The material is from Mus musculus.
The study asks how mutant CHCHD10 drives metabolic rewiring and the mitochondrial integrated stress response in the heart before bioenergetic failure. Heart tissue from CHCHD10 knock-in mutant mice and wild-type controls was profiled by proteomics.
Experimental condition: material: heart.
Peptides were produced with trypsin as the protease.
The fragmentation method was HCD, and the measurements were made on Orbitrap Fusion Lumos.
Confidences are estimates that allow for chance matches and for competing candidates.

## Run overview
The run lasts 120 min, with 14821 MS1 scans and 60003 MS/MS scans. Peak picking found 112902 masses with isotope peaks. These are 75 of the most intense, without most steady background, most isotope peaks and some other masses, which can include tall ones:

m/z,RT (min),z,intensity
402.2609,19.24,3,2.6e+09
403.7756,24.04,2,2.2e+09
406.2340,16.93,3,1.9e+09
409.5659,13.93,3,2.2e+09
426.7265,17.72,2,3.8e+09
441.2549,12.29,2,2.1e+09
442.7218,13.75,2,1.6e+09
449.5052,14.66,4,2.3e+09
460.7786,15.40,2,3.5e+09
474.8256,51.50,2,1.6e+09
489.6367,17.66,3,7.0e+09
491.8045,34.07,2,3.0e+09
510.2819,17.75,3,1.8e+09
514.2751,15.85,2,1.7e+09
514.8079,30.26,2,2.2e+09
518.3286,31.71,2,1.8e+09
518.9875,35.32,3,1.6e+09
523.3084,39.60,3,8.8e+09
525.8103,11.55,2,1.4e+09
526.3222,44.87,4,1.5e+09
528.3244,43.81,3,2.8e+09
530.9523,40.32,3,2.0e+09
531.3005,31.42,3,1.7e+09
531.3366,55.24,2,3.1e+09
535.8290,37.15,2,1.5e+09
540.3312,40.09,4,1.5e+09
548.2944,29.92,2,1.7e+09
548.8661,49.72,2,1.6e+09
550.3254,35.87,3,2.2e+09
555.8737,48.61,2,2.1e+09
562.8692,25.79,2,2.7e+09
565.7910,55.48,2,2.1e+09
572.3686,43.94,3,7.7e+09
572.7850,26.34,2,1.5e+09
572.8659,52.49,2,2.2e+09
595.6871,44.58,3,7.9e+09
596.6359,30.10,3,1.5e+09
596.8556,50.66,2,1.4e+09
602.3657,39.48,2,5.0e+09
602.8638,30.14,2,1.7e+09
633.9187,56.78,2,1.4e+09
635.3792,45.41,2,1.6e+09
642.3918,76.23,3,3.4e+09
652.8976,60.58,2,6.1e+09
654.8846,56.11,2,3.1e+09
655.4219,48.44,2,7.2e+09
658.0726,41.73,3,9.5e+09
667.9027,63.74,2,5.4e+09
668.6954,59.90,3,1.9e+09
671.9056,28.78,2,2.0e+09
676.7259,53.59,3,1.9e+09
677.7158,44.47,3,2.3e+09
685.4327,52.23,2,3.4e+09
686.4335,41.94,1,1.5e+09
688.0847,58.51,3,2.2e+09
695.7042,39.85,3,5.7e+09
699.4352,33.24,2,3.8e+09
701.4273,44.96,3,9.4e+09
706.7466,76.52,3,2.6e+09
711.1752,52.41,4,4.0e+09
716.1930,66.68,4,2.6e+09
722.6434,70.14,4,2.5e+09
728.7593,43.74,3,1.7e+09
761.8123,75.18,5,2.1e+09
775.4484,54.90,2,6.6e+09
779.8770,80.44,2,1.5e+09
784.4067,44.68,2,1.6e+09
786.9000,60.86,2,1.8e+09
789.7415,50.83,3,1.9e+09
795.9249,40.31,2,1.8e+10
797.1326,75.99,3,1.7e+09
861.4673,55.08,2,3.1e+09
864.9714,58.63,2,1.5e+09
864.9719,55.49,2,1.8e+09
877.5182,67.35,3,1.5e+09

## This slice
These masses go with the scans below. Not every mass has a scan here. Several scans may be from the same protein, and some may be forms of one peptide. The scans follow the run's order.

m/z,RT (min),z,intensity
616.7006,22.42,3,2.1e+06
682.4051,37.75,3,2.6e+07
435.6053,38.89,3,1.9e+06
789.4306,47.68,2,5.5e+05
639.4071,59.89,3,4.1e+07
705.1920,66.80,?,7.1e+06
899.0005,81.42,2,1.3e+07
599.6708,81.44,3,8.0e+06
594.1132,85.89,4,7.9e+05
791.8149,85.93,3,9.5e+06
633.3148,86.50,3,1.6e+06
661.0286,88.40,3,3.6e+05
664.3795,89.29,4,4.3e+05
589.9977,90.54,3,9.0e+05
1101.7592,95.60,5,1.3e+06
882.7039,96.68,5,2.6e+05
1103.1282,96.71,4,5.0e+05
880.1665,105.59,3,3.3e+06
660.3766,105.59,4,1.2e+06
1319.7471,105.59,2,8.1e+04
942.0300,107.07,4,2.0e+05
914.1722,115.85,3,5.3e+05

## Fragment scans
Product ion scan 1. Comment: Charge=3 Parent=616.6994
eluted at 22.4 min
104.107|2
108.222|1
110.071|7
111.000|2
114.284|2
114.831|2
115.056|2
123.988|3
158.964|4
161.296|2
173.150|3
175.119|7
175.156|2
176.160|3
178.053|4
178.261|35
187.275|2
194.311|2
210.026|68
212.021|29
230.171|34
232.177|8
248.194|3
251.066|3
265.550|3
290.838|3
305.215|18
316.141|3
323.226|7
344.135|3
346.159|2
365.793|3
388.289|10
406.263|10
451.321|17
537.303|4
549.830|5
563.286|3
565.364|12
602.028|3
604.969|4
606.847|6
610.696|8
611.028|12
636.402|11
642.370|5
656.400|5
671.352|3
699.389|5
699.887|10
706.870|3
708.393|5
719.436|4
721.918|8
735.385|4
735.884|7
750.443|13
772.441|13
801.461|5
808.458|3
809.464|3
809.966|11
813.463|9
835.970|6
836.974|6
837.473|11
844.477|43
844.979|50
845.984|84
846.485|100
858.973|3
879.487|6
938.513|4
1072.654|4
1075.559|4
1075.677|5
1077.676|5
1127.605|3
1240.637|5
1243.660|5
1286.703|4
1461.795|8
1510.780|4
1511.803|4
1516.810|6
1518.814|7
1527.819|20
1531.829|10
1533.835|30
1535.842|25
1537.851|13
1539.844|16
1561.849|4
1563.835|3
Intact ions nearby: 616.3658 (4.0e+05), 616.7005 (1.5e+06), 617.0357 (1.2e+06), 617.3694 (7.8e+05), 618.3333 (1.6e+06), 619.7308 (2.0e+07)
What each peak is: y1 +K[TMTpro] = 451.321; y2 +N = 565.364; y3 +A = 636.402; y4 +N = 750.443; y5 +E = 879.487; y6 2+ +K[TMTpro] = 656.400; y7 2+ +M = 721.918; b1 +[TMTpro]-T = 406.263; b2 +M = 537.303; b4 2+ +K[TMTpro]E = 549.830; b5 2+ +N = 606.847; b6 2+ +A = 642.370; b7 2+ +N = 699.389; p-H2O 3+ = 610.696; p-NH3 3+ = 611.028; tag ion = 305.215
Leading candidate: [TMTpro]-TMK[TMTpro]ENANK[TMTpro]
Estimated probability: 90%
From: S-methyl-5'-thioadenosine phosphorylase (Mtap, Q9CQ65)

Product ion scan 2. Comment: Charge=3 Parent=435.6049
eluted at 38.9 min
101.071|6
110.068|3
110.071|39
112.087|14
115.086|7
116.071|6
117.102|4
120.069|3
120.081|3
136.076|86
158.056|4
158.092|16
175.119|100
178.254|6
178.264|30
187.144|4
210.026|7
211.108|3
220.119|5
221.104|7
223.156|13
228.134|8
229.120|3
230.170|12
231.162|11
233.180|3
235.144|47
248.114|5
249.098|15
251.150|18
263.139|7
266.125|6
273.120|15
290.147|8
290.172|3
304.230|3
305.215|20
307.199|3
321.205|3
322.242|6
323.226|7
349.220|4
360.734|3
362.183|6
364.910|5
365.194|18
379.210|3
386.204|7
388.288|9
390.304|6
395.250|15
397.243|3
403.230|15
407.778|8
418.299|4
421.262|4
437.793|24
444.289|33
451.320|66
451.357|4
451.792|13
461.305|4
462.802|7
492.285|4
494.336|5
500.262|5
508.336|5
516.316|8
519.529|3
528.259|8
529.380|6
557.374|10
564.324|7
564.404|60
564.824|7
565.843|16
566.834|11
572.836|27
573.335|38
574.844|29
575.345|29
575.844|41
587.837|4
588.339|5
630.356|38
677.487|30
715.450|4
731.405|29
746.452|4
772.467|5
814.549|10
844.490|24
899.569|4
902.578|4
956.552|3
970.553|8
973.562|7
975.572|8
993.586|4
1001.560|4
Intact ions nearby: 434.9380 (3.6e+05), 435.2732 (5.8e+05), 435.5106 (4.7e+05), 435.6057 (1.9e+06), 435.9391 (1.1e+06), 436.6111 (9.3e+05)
What each peak is: y1 +R = 175.119; y2 +D = 290.147; y3 +L = 403.230; y4 +L = 516.316; y5 +G = 573.335; y6 +G = 630.356; y7 +T = 731.405; y8 +L = 844.490; b1 2+ +[TMTpro]-R = 231.162; b5 2+ = 395.250; b6 +L = 902.578; b6 2+ = 451.792; b7 2+ +L = 508.336; b8 2+ +D = 565.843; y1-NH3 = 158.092; y2-NH3 = 273.120; y3-NH3 = 386.204; b2-NH3 = 557.374; b4-NH3 = 715.450; b5-NH3 = 772.467; int(GGL) = 228.134; immonium R-NH3 = 112.087; tag ion = 305.215
Leading candidate: [TMTpro]-RLTGGLLDR
Estimated probability: 99%
From: Ankyrin-3 (Ank3, G5E8K5)

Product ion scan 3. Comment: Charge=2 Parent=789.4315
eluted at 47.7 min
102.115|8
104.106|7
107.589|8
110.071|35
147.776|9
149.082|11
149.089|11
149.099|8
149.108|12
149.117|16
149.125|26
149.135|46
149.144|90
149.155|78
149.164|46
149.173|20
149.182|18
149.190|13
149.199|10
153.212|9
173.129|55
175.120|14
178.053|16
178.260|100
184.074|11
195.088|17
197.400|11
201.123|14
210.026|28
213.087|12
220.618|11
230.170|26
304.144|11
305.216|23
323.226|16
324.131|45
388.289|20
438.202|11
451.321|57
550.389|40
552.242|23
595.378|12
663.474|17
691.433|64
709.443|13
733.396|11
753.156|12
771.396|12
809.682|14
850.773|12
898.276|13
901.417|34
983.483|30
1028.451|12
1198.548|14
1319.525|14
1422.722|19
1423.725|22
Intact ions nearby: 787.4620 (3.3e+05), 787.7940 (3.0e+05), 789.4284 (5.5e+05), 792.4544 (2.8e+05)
What each peak is: y1 +K[TMTpro] = 451.321; y2 +V = 550.389; y3 +I = 663.474; b2 +HG = 195.088; b3 +E = 324.131; b5 +ID = 552.242; immonium H = 110.071; tag ion = 305.216
Leading candidate: HGEIDYEAIVK[TMTpro]
Estimated probability: 99%
From: 26S proteasome regulatory subunit 10B (Psmc6, P62334)

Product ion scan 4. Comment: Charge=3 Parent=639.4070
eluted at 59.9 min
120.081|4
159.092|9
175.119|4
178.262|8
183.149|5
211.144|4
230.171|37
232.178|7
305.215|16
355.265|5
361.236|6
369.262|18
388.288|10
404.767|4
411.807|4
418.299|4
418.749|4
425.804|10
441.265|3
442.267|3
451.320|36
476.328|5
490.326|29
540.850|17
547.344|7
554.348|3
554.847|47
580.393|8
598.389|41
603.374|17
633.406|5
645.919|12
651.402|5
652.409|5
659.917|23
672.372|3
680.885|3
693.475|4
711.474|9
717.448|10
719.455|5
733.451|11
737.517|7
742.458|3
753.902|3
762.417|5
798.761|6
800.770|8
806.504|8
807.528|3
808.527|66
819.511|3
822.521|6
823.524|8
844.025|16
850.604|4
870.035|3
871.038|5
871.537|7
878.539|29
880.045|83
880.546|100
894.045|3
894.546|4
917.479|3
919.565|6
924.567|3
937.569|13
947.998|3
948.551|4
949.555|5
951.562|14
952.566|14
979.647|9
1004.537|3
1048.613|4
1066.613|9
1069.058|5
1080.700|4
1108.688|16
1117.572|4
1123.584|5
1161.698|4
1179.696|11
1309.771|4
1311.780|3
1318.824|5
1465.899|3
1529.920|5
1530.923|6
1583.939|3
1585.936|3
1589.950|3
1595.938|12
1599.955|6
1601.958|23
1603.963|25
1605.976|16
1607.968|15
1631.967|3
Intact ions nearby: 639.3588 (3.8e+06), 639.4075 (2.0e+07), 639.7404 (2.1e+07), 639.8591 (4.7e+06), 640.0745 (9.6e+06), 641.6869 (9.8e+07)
What each peak is: y1 +K[TMTpro] = 451.320; y2 +F = 598.389; y3 +L = 711.474; y4 +P = 808.527; y4 2+ = 404.767; y5 +E = 937.569; y6 +E = 1066.613; y7 +I = 1179.696; b1 +[TMTpro]-K[TMTpro] = 737.517; b1 2+ = 369.262; b2 +I = 850.604; b2 2+ = 425.804; b3 +E = 979.647; b3 2+ = 490.326; b4 +E = 1108.688; b4 2+ = 554.847; b5 2+ +P = 603.374; b6 +L = 1318.824; b6 2+ = 659.917; b7 +F = 1465.899; b7 2+ = 733.451; y5-H2O = 919.565; b6-NH3 2+ = 651.402; a4 = 1080.700; p-H2O 3+ = 633.406; immonium F = 120.081; tag ion = 305.215
Leading candidate: [TMTpro]-K[TMTpro]IEEPLFK[TMTpro]
Estimated probability: 99%
From: Serine/threonine-protein phosphatase 2A 56 kDa regulatory subunit alpha isoform (Ppp2r5a, Q6PD03)

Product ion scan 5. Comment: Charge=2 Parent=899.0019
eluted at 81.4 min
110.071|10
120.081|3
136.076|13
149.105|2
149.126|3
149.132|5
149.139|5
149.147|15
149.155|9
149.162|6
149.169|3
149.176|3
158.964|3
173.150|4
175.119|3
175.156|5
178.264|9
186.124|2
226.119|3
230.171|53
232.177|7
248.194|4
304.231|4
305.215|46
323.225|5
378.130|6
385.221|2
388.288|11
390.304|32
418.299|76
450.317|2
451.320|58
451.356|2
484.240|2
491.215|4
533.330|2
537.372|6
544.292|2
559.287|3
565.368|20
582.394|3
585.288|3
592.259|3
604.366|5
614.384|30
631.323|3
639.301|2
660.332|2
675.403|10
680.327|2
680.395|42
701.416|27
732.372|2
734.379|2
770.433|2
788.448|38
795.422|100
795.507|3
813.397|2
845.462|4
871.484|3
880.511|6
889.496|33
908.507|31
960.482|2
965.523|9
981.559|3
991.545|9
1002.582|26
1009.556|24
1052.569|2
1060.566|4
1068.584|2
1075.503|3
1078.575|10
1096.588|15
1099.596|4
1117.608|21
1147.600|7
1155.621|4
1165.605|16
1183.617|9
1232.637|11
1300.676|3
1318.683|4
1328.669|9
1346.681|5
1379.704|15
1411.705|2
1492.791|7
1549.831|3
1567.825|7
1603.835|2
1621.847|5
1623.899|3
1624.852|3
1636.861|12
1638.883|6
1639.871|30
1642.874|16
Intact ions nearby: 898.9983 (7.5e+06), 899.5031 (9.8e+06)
What each peak is: y1 +K[TMTpro] = 451.320; y2 +Y = 614.384; y3 +S = 701.416; y4 +S = 788.448; y5 +T = 889.496; y6 +L = 1002.582; y7 +D = 1117.608; y8 +D = 1232.637; y9 +F = 1379.704; b1 +[TMTpro]-L = 418.299; b2 +F = 565.368; b3 +D = 680.395; b4 +D = 795.422; b5 +L = 908.507; b6 +T = 1009.556; b7 +S = 1096.588; b8 +S = 1183.617; b9 +Y = 1346.681; y4-H2O = 770.433; y5-H2O = 871.484; y7-H2O = 1099.596; b6-H2O = 991.545; b7-H2O = 1078.575; b8-H2O = 1165.605; b9-H2O = 1328.669; a1 = 390.304; a2 = 537.372; a5 = 880.511; a6 = 981.559; a7 = 1068.584; a8 = 1155.621; a9 = 1318.683; int(FDD) = 378.130; int(FDDL) = 491.215; immonium F = 120.081; immonium Y = 136.076; tag ion = 305.215
Leading candidate: [TMTpro]-LFDDLTSSYK[TMTpro]
Estimated probability: 99%
From: Serine/threonine-protein phosphatase 2A 56 kDa regulatory subunit alpha isoform (Ppp2r5a, Q6PD03)

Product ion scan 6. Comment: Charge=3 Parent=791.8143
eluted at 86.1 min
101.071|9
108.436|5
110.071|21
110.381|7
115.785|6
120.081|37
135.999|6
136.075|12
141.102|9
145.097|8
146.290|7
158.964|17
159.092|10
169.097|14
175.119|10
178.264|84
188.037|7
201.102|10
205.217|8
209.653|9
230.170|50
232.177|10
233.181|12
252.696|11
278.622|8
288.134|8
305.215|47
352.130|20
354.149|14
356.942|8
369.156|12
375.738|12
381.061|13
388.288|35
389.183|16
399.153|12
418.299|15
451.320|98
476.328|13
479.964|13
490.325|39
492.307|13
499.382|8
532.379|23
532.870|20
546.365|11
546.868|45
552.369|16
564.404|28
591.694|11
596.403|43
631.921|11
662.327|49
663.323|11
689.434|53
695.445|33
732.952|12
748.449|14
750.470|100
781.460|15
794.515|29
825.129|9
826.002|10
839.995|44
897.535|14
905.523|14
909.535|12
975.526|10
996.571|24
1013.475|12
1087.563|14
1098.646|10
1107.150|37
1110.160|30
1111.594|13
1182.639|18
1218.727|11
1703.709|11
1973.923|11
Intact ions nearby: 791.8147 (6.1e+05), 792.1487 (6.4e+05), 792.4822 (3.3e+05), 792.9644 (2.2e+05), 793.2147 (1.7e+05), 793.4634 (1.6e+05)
What each peak is: y1 +K[TMTpro] = 451.320; y2 +L = 564.404; y3 +M = 695.445; y4 +V = 794.515; y5 +D = 909.535; y6 +S = 996.571; y7 +D = 1111.594; y8 +A = 1182.639; b1 +[TMTpro]-L = 418.299; b3 2+ +K[TMTpro]E = 490.325; b4 2+ +I = 546.868; b5 2+ +V = 596.403; b6 2+ +A = 631.921; b7 2+ +D = 689.434; b8 2+ +S = 732.952; b10 2+ +DV = 839.995; b11 2+ +M = 905.523; b9-H2O 2+ = 781.460; tag ion = 305.215
Leading candidate: [TMTpro]-LK[TMTpro]EIVADSDVMLK[TMTpro]
Estimated probability: 99%
From: Cytosolic 5'-nucleotidase 3A (Nt5c3a, Q9D020)

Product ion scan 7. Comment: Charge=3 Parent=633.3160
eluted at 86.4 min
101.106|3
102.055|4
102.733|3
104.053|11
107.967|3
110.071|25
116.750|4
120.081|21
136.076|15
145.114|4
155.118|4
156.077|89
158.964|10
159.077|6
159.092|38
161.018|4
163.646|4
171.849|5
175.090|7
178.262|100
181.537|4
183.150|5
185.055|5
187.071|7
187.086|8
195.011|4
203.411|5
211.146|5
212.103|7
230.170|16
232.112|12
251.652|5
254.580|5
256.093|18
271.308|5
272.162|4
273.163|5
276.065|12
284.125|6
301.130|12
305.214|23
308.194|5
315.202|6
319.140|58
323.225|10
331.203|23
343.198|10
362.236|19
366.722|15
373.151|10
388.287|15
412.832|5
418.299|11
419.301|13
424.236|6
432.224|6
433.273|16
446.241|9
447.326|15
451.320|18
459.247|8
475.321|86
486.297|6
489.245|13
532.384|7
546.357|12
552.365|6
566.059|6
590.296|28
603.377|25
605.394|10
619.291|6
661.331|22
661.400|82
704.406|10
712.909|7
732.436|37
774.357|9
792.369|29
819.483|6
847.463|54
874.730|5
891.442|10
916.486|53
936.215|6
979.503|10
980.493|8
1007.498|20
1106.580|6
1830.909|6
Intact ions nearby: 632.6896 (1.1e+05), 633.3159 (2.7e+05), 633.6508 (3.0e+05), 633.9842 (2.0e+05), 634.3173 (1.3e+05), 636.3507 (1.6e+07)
What each peak is: y1 +H = 156.077; y2 +Y = 319.140; y3 +L = 432.224; y4 +G = 489.245; y5 +T = 590.296; y6 +A = 661.331; y7 +M = 792.369; y8 +V = 891.442; b1 +[TMTpro]-G = 362.236; b2 +L = 475.321; b3 +W = 661.400; b4 +A = 732.436; b5 +D = 847.463; b6 +C[Carbamidomethyl] = 1007.498; y2-H2O = 301.130; y7-H2O = 774.357; a2 = 447.326; a6 = 979.503; int(TG) = 159.077; int(AD) = 187.071; int(TGL) = 272.162; int(DC[Carbamidomethyl]) = 276.065; int(ATGL) = 343.198; int(WAD) = 373.151; immonium M = 104.053; immonium H = 110.071; immonium Y = 136.076; immonium W = 159.092; tag ion = 305.214
Leading candidate: [TMTpro]-GLWADC[Carbamidomethyl]VMATGLYH
Estimated probability: 99%
From: Claudin-11 (Cldn11, Q60771)

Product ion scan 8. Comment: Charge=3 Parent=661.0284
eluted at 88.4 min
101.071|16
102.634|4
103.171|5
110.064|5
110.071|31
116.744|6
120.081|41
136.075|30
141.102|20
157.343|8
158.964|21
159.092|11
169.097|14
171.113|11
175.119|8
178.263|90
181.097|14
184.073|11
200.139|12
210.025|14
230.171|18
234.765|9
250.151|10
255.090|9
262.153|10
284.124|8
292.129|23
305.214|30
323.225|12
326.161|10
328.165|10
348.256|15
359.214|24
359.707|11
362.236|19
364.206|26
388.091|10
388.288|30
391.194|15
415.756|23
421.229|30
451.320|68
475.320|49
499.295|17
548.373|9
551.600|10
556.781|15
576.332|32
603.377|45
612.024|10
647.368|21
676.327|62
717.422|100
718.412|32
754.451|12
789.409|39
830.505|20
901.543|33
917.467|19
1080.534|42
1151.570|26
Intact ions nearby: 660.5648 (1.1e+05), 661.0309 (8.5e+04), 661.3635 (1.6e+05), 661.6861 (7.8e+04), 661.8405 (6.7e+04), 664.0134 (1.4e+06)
What each peak is: y1 +R = 175.119; y2 +S = 262.153; y3 +E = 391.194; y6 +GLD = 676.327; y7 +L = 789.409; y8 +Q = 917.467; y9 +Y = 1080.534; y10 +A = 1151.570; b1 +[TMTpro]-G = 362.236; b2 +L = 475.320; b3 +Q = 603.377; b4 +N = 717.422; b5 +L = 830.505; b6 +A = 901.543; immonium Q = 101.071; immonium Y = 136.075; tag ion = 305.214
Leading candidate: [TMTpro]-GLQNLAYQLGLDESR
Estimated probability: 99%
From: Protein lin-52 homolog (Lin52, Q8CD94)

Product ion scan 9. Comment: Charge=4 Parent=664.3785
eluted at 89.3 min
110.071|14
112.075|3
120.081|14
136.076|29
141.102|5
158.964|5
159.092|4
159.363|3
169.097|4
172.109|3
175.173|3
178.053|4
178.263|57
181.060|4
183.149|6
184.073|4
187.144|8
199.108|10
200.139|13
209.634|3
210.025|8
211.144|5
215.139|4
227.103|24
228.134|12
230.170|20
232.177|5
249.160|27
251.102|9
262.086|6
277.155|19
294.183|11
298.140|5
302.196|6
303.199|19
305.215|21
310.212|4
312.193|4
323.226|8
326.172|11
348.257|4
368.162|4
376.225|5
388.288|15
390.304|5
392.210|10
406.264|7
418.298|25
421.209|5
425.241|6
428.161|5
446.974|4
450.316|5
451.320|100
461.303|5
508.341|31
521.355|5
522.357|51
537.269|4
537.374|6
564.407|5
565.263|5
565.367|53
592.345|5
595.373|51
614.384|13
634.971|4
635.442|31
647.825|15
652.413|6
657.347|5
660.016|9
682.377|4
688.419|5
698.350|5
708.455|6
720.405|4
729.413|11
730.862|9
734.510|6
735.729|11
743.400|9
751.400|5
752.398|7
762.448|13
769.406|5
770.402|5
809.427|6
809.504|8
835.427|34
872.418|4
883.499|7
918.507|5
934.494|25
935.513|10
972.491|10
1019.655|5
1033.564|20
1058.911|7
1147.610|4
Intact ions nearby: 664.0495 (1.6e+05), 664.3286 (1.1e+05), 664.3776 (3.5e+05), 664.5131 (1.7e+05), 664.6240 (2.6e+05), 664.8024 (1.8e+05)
What each peak is: y1 +K[TMTpro] = 451.320; y2 +A = 522.357; y3 +L = 635.442; y4 +V = 734.510; b1 +[TMTpro]-T = 406.264; b2 +W = 592.345; b4 +GA = 720.405; b5 +D = 835.427; b6 +V = 934.494; b7 +V = 1033.564; b8 +N = 1147.610; int(VPE) = 326.172; int(VPEV) = 425.241; immonium W = 159.092; tag ion = 305.215
Leading candidate: [TMTpro]-TWGADVVNM[Oxidation]TTVPEVVLAK[TMTpro]
Estimated probability: 90%
From: S-methyl-5'-thioadenosine phosphorylase (Mtap, Q9CQ65)

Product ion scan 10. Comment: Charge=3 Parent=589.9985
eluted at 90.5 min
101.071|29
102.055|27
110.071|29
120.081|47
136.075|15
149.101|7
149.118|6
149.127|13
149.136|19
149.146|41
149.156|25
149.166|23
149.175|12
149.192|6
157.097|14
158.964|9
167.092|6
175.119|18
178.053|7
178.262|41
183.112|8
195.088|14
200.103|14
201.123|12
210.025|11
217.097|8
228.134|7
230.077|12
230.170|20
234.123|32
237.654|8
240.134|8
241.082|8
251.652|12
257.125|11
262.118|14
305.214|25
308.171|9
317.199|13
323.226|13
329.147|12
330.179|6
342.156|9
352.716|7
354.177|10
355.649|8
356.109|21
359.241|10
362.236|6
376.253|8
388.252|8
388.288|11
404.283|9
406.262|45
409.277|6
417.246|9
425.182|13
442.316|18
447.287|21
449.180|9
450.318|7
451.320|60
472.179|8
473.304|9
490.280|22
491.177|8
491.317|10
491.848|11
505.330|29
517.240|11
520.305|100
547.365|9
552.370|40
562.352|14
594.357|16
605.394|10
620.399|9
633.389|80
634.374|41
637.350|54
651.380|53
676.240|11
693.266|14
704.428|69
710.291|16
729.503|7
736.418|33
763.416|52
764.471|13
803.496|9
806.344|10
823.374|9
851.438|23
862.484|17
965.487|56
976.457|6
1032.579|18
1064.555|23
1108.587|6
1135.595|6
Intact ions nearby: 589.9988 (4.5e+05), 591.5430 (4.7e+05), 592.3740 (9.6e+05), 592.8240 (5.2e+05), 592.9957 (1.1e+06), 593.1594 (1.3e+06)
What each peak is: y1 +R = 175.119; y3 +AL = 359.241; y4 +M = 490.280; y5 +F = 637.350; y6 +V = 736.418; y7 +D = 851.438; y8 +N = 965.487; y9 +V = 1064.555; y10 +A = 1135.595; b2 +[TMTpro]-SQ = 520.305; b3 +I = 633.389; b4 +A = 704.428; b5 +V = 803.496; a3 = 605.394; int(VND) = 329.147; immonium Q = 101.071; immonium F = 120.081; tag ion = 305.214
Leading candidate: [TMTpro]-SQIAVNDVFMALR
Estimated probability: 99%
From: Sec1 family domain-containing protein 2 (Scfd2, Q8BTY8)

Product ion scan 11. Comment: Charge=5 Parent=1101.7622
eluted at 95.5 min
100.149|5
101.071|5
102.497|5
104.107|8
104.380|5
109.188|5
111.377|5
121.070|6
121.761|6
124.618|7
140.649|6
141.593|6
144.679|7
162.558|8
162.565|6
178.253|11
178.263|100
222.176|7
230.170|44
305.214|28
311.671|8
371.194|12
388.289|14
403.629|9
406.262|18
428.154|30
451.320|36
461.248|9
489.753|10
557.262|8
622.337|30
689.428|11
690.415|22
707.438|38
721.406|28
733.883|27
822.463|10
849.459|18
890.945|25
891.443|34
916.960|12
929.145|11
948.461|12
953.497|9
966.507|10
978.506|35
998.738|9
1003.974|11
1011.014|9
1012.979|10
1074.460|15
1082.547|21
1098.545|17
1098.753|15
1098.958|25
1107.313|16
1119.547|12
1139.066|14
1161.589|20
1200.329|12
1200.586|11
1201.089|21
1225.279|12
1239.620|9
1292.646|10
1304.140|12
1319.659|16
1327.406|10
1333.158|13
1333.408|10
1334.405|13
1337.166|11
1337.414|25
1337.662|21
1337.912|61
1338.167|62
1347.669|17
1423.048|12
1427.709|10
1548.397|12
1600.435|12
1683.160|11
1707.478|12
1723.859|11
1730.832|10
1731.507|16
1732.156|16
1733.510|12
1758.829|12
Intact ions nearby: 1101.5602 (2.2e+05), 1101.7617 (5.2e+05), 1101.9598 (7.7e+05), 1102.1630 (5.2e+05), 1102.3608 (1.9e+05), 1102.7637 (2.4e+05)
What each peak is: -
Leading candidate: unassigned

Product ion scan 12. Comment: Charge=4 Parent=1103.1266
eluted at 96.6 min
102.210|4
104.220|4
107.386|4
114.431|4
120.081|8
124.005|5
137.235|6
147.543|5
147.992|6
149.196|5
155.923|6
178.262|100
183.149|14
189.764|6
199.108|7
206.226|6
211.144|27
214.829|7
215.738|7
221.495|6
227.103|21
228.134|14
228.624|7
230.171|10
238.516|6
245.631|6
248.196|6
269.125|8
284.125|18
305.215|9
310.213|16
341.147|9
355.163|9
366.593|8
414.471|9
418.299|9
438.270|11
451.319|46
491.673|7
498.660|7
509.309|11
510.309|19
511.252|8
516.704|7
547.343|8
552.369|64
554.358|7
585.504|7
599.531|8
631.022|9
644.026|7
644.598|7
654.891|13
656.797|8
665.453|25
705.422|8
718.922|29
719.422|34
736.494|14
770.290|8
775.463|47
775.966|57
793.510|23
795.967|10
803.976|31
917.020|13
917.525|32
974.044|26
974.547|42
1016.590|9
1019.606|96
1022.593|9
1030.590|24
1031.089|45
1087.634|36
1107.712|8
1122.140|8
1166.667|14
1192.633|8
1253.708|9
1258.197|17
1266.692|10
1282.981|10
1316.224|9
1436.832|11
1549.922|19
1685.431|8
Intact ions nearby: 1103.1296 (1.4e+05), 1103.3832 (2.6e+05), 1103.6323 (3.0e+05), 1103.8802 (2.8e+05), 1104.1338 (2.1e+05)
What each peak is: y1 +K[TMTpro] = 451.319; y2 +T = 552.369; y3 +L = 665.453; y4 +A = 736.494; y5 +G = 793.510; y7 +PE = 1019.606; y7 2+ = 510.309; y8 +F = 1166.667; y9 +S = 1253.708; b1 +[TMTpro]-I = 418.299; b4 +K[TMTpro]QE = 1107.712; b4 2+ = 554.358; b6 2+ +SN = 654.891; b7 +Q = 1436.832; b7 2+ = 718.922; b8 +I = 1549.922; b8 2+ = 775.463; b9 2+ +G = 803.976; b11 2+ +PE = 917.020; b13 2+ +GG = 974.044; b14 2+ +I = 1030.590; b16-NH3 2+ = 1122.140; b19-NH3 2+ = 1266.692; b20-NH3 2+ = 1316.224; int(PL-CO) = 183.149; int(PE-CO) = 199.108; int(PL) = 211.144; int(PE) = 227.103; int(VQ) = 228.134; int(GPE) = 284.125; int(VPL) = 310.213; int(GPEG) = 341.147; int(PEGA) = 355.163; int(PLVQ) = 438.270; int(PLVQA) = 509.309; immonium F = 120.081; tag ion = 305.215; b7 2+ M+1 = 719.422; b8 2+ M+1 = 775.966; b13 2+ M+1 = 974.547; b14 2+ M+1 = 1031.089
Leading candidate: [TMTpro]-IK[TMTpro]QESNQIGPEGGILSSTTVPLVQASFPEGALTK[TMTpro]
Estimated probability: 99%
From: Ankyrin-3 (Ank3, G5E8K5)

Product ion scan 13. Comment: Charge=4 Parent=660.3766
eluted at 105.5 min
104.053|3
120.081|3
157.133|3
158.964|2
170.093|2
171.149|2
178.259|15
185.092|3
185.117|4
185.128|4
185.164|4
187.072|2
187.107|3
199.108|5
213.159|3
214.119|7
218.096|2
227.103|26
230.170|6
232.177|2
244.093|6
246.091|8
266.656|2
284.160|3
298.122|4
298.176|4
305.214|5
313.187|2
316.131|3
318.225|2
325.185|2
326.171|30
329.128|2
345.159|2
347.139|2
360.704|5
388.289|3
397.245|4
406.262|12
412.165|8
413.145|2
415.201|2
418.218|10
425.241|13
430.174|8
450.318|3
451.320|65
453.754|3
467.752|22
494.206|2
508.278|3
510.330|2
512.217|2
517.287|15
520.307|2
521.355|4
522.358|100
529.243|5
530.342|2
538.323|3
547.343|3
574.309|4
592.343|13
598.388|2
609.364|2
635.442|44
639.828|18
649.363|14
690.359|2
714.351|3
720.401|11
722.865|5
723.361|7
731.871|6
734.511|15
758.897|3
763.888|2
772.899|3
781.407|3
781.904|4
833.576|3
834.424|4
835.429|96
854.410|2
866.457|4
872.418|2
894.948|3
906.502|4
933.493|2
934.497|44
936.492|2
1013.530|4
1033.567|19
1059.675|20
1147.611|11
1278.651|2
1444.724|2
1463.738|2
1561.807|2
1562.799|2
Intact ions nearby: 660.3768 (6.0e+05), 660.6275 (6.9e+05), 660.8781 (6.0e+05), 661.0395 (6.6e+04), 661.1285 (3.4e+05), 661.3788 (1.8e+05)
Relative to scan 9, the neutral mass is about 16.01 Da lighter. Shared peaks include that scan's b5, b6, b7, b8, y1, y2, y3 and y4.
What each peak is: y1 +K[TMTpro] = 451.320; y2 +A = 522.358; y3 +L = 635.442; y3 2+ = 318.225; y4 +V = 734.511; y5 +V = 833.576; y7 +PE = 1059.675; y7 2+ = 530.342; b1 +[TMTpro]-T = 406.262; b2 +W = 592.343; b3 +G = 649.363; b4 +A = 720.401; b5 +D = 835.429; b6 +V = 934.497; b7 +V = 1033.567; b8 +N = 1147.611; b9 +M = 1278.651; b12-H2O = 1561.807; b12-NH3 = 1562.799; a6 = 906.502; int(LA-CO) = 157.133; int(LA) = 185.128; int(VL-CO) = 185.164; int(AD) = 187.072; int(PE-CO) = 199.108; int(VL) = 213.159; int(VN) = 214.119; int(NM-CO) = 218.096; int(PE) = 227.103; int(GAD) = 244.093; int(NM) = 246.091; int(TVP) = 298.176; int(VVN) = 313.187; int(VPE) = 326.171; int(NMT-H2O) = 329.128; int(VNM) = 345.159; int(NMT) = 347.139; int(VPEV) = 425.241; int(WGAD) = 430.174; int(PEVVL) = 538.323; int(PEVVLA) = 609.364; immonium M = 104.053; tag ion = 305.214
Leading candidate: [TMTpro]-TWGADVVNMTTVPEVVLAK[TMTpro]
Estimated probability: 99%
From: S-methyl-5'-thioadenosine phosphorylase (Mtap, Q9CQ65)

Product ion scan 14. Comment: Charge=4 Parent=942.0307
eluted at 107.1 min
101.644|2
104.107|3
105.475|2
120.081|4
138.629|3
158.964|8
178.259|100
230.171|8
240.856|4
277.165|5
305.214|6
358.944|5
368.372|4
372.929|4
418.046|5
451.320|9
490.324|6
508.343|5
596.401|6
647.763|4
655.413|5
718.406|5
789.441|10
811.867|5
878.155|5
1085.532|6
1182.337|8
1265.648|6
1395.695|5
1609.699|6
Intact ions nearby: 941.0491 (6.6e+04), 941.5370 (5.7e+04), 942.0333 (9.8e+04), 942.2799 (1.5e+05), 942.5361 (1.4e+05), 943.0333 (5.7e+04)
Relative to scan 6, the neutral mass is about 1391.67 Da heavier. Shared peaks include scan 6's b3 2+, b5 2+ and y1.
What each peak is: y1 +K[TMTpro] = 451.320; y2 +G = 508.343; y3 +F = 655.413; y8 = 1265.648; b3 2+ +[TMTpro]-LK[TMTpro]E = 490.324; b5 2+ +IV = 596.401; immonium F = 120.081; tag ion = 305.214
Leading candidate: [TMTpro]-LK[TMTpro]EIVADSDVM[Oxidation]LK[TMTpro]EGYENFFGK[TMTpro]
Estimated probability: 90%
From: Cytosolic 5'-nucleotidase 3A (Nt5c3a, Q9D020)

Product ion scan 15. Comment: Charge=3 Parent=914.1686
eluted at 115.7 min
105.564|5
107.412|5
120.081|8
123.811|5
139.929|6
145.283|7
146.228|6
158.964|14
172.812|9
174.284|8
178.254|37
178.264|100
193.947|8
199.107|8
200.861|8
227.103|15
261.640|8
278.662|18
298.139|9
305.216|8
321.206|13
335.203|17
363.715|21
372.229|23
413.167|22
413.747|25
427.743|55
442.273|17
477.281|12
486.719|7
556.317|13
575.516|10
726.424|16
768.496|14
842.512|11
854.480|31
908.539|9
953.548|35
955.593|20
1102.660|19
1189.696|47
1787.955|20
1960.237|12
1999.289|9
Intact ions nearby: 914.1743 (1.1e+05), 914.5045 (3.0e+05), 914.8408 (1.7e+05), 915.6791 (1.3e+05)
What each peak is: y7 = 842.512; y8 +L = 955.593; y9 +F = 1102.660; y10 +S = 1189.696; y16 = 1787.955; b1 +[TMTpro]-H = 442.273; b2 +N = 556.317; b2 2+ = 278.662; b3 2+ +L = 335.203; b4 +G = 726.424; b4 2+ = 363.715; b5 +Q = 854.480; b5 2+ = 427.743; b6 +V = 953.548; b6 2+ = 477.281; int(PE-CO) = 199.107; int(PE) = 227.103; int(PEA) = 298.139; int(PEAD) = 413.167; immonium F = 120.081; tag ion = 305.216
Leading candidate: [TMTpro]-HNLGQVPEADSVSFLQELLALR
Estimated probability: 90%
From: E3 ubiquitin-protein ligase TRIM47 (Trim47, Q8C0E3)

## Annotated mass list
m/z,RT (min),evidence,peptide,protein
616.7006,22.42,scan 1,[TMTpro]-TMK[TMTpro]ENANK[TMTpro],Mtap
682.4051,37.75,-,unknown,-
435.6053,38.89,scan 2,[TMTpro]-RLTGGLLDR,Ank3
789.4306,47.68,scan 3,HGEIDYEAIVK[TMTpro],Psmc6
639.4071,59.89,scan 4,[TMTpro]-K[TMTpro]IEEPLFK[TMTpro],Ppp2r5a
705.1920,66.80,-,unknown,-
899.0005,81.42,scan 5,[TMTpro]-LFDDLTSSYK[TMTpro],Ppp2r5a
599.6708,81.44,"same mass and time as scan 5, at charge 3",[TMTpro]-LFDDLTSSYK[TMTpro],Ppp2r5a
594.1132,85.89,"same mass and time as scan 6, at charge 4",[TMTpro]-LK[TMTpro]EIVADSDVMLK[TMTpro],Nt5c3a
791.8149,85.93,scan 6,[TMTpro]-LK[TMTpro]EIVADSDVMLK[TMTpro],Nt5c3a
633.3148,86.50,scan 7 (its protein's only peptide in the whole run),[TMTpro]-GLWADC[Carbamidomethyl]VMATGLYH,Cldn11 (rests on one peptide)
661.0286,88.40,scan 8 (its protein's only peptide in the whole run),[TMTpro]-GLQNLAYQLGLDESR,Lin52 (rests on one peptide)
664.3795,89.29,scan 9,[TMTpro]-TWGADVVNM[Oxidation]TTVPEVVLAK[TMTpro],Mtap
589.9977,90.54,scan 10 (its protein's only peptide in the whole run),[TMTpro]-SQIAVNDVFMALR,Scfd2 (rests on one peptide)
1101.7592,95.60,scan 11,unknown,-
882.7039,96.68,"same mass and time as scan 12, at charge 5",[TMTpro]-IK[TMTpro]QESNQIGPEGGILSSTTVPLVQASFPEGALTK[TMTpro],Ank3
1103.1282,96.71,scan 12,[TMTpro]-IK[TMTpro]QESNQIGPEGGILSSTTVPLVQASFPEGALTK[TMTpro],Ank3
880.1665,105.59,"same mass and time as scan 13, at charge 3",[TMTpro]-TWGADVVNMTTVPEVVLAK[TMTpro],Mtap
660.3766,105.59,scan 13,[TMTpro]-TWGADVVNMTTVPEVVLAK[TMTpro],Mtap
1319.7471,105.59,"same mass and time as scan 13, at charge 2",[TMTpro]-TWGADVVNMTTVPEVVLAK[TMTpro],Mtap
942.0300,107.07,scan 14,[TMTpro]-LK[TMTpro]EIVADSDVM[Oxidation]LK[TMTpro]EGYENFFGK[TMTpro],Nt5c3a
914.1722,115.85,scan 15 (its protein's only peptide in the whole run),[TMTpro]-HNLGQVPEADSVSFLQELLALR,Trim47 (rests on one peptide)

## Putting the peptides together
- Scans 1, 9 and 13: 2 peptides of S-methyl-5'-thioadenosine phosphorylase (Mtap, Q9CQ65). These scans cover residues 188-206 and 239-246 of its 283 residues.
- Scans 2 and 12: 2 peptides of Ankyrin-3 (Ank3, G5E8K5). These scans cover residues 1141-1174 and 1801-1809 of its 1961 residues.
- Scans 4 and 5: 2 peptides of Serine/threonine-protein phosphatase 2A 56 kDa regulatory subunit alpha isoform (Ppp2r5a, Q6PD03). These scans cover residues 347-354 and 429-438 of its 486 residues.
- Scans 6 and 14: 2 peptides of Cytosolic 5'-nucleotidase 3A (Nt5c3a, Q9D020). These scans cover residues 165-186 of its 331 residues.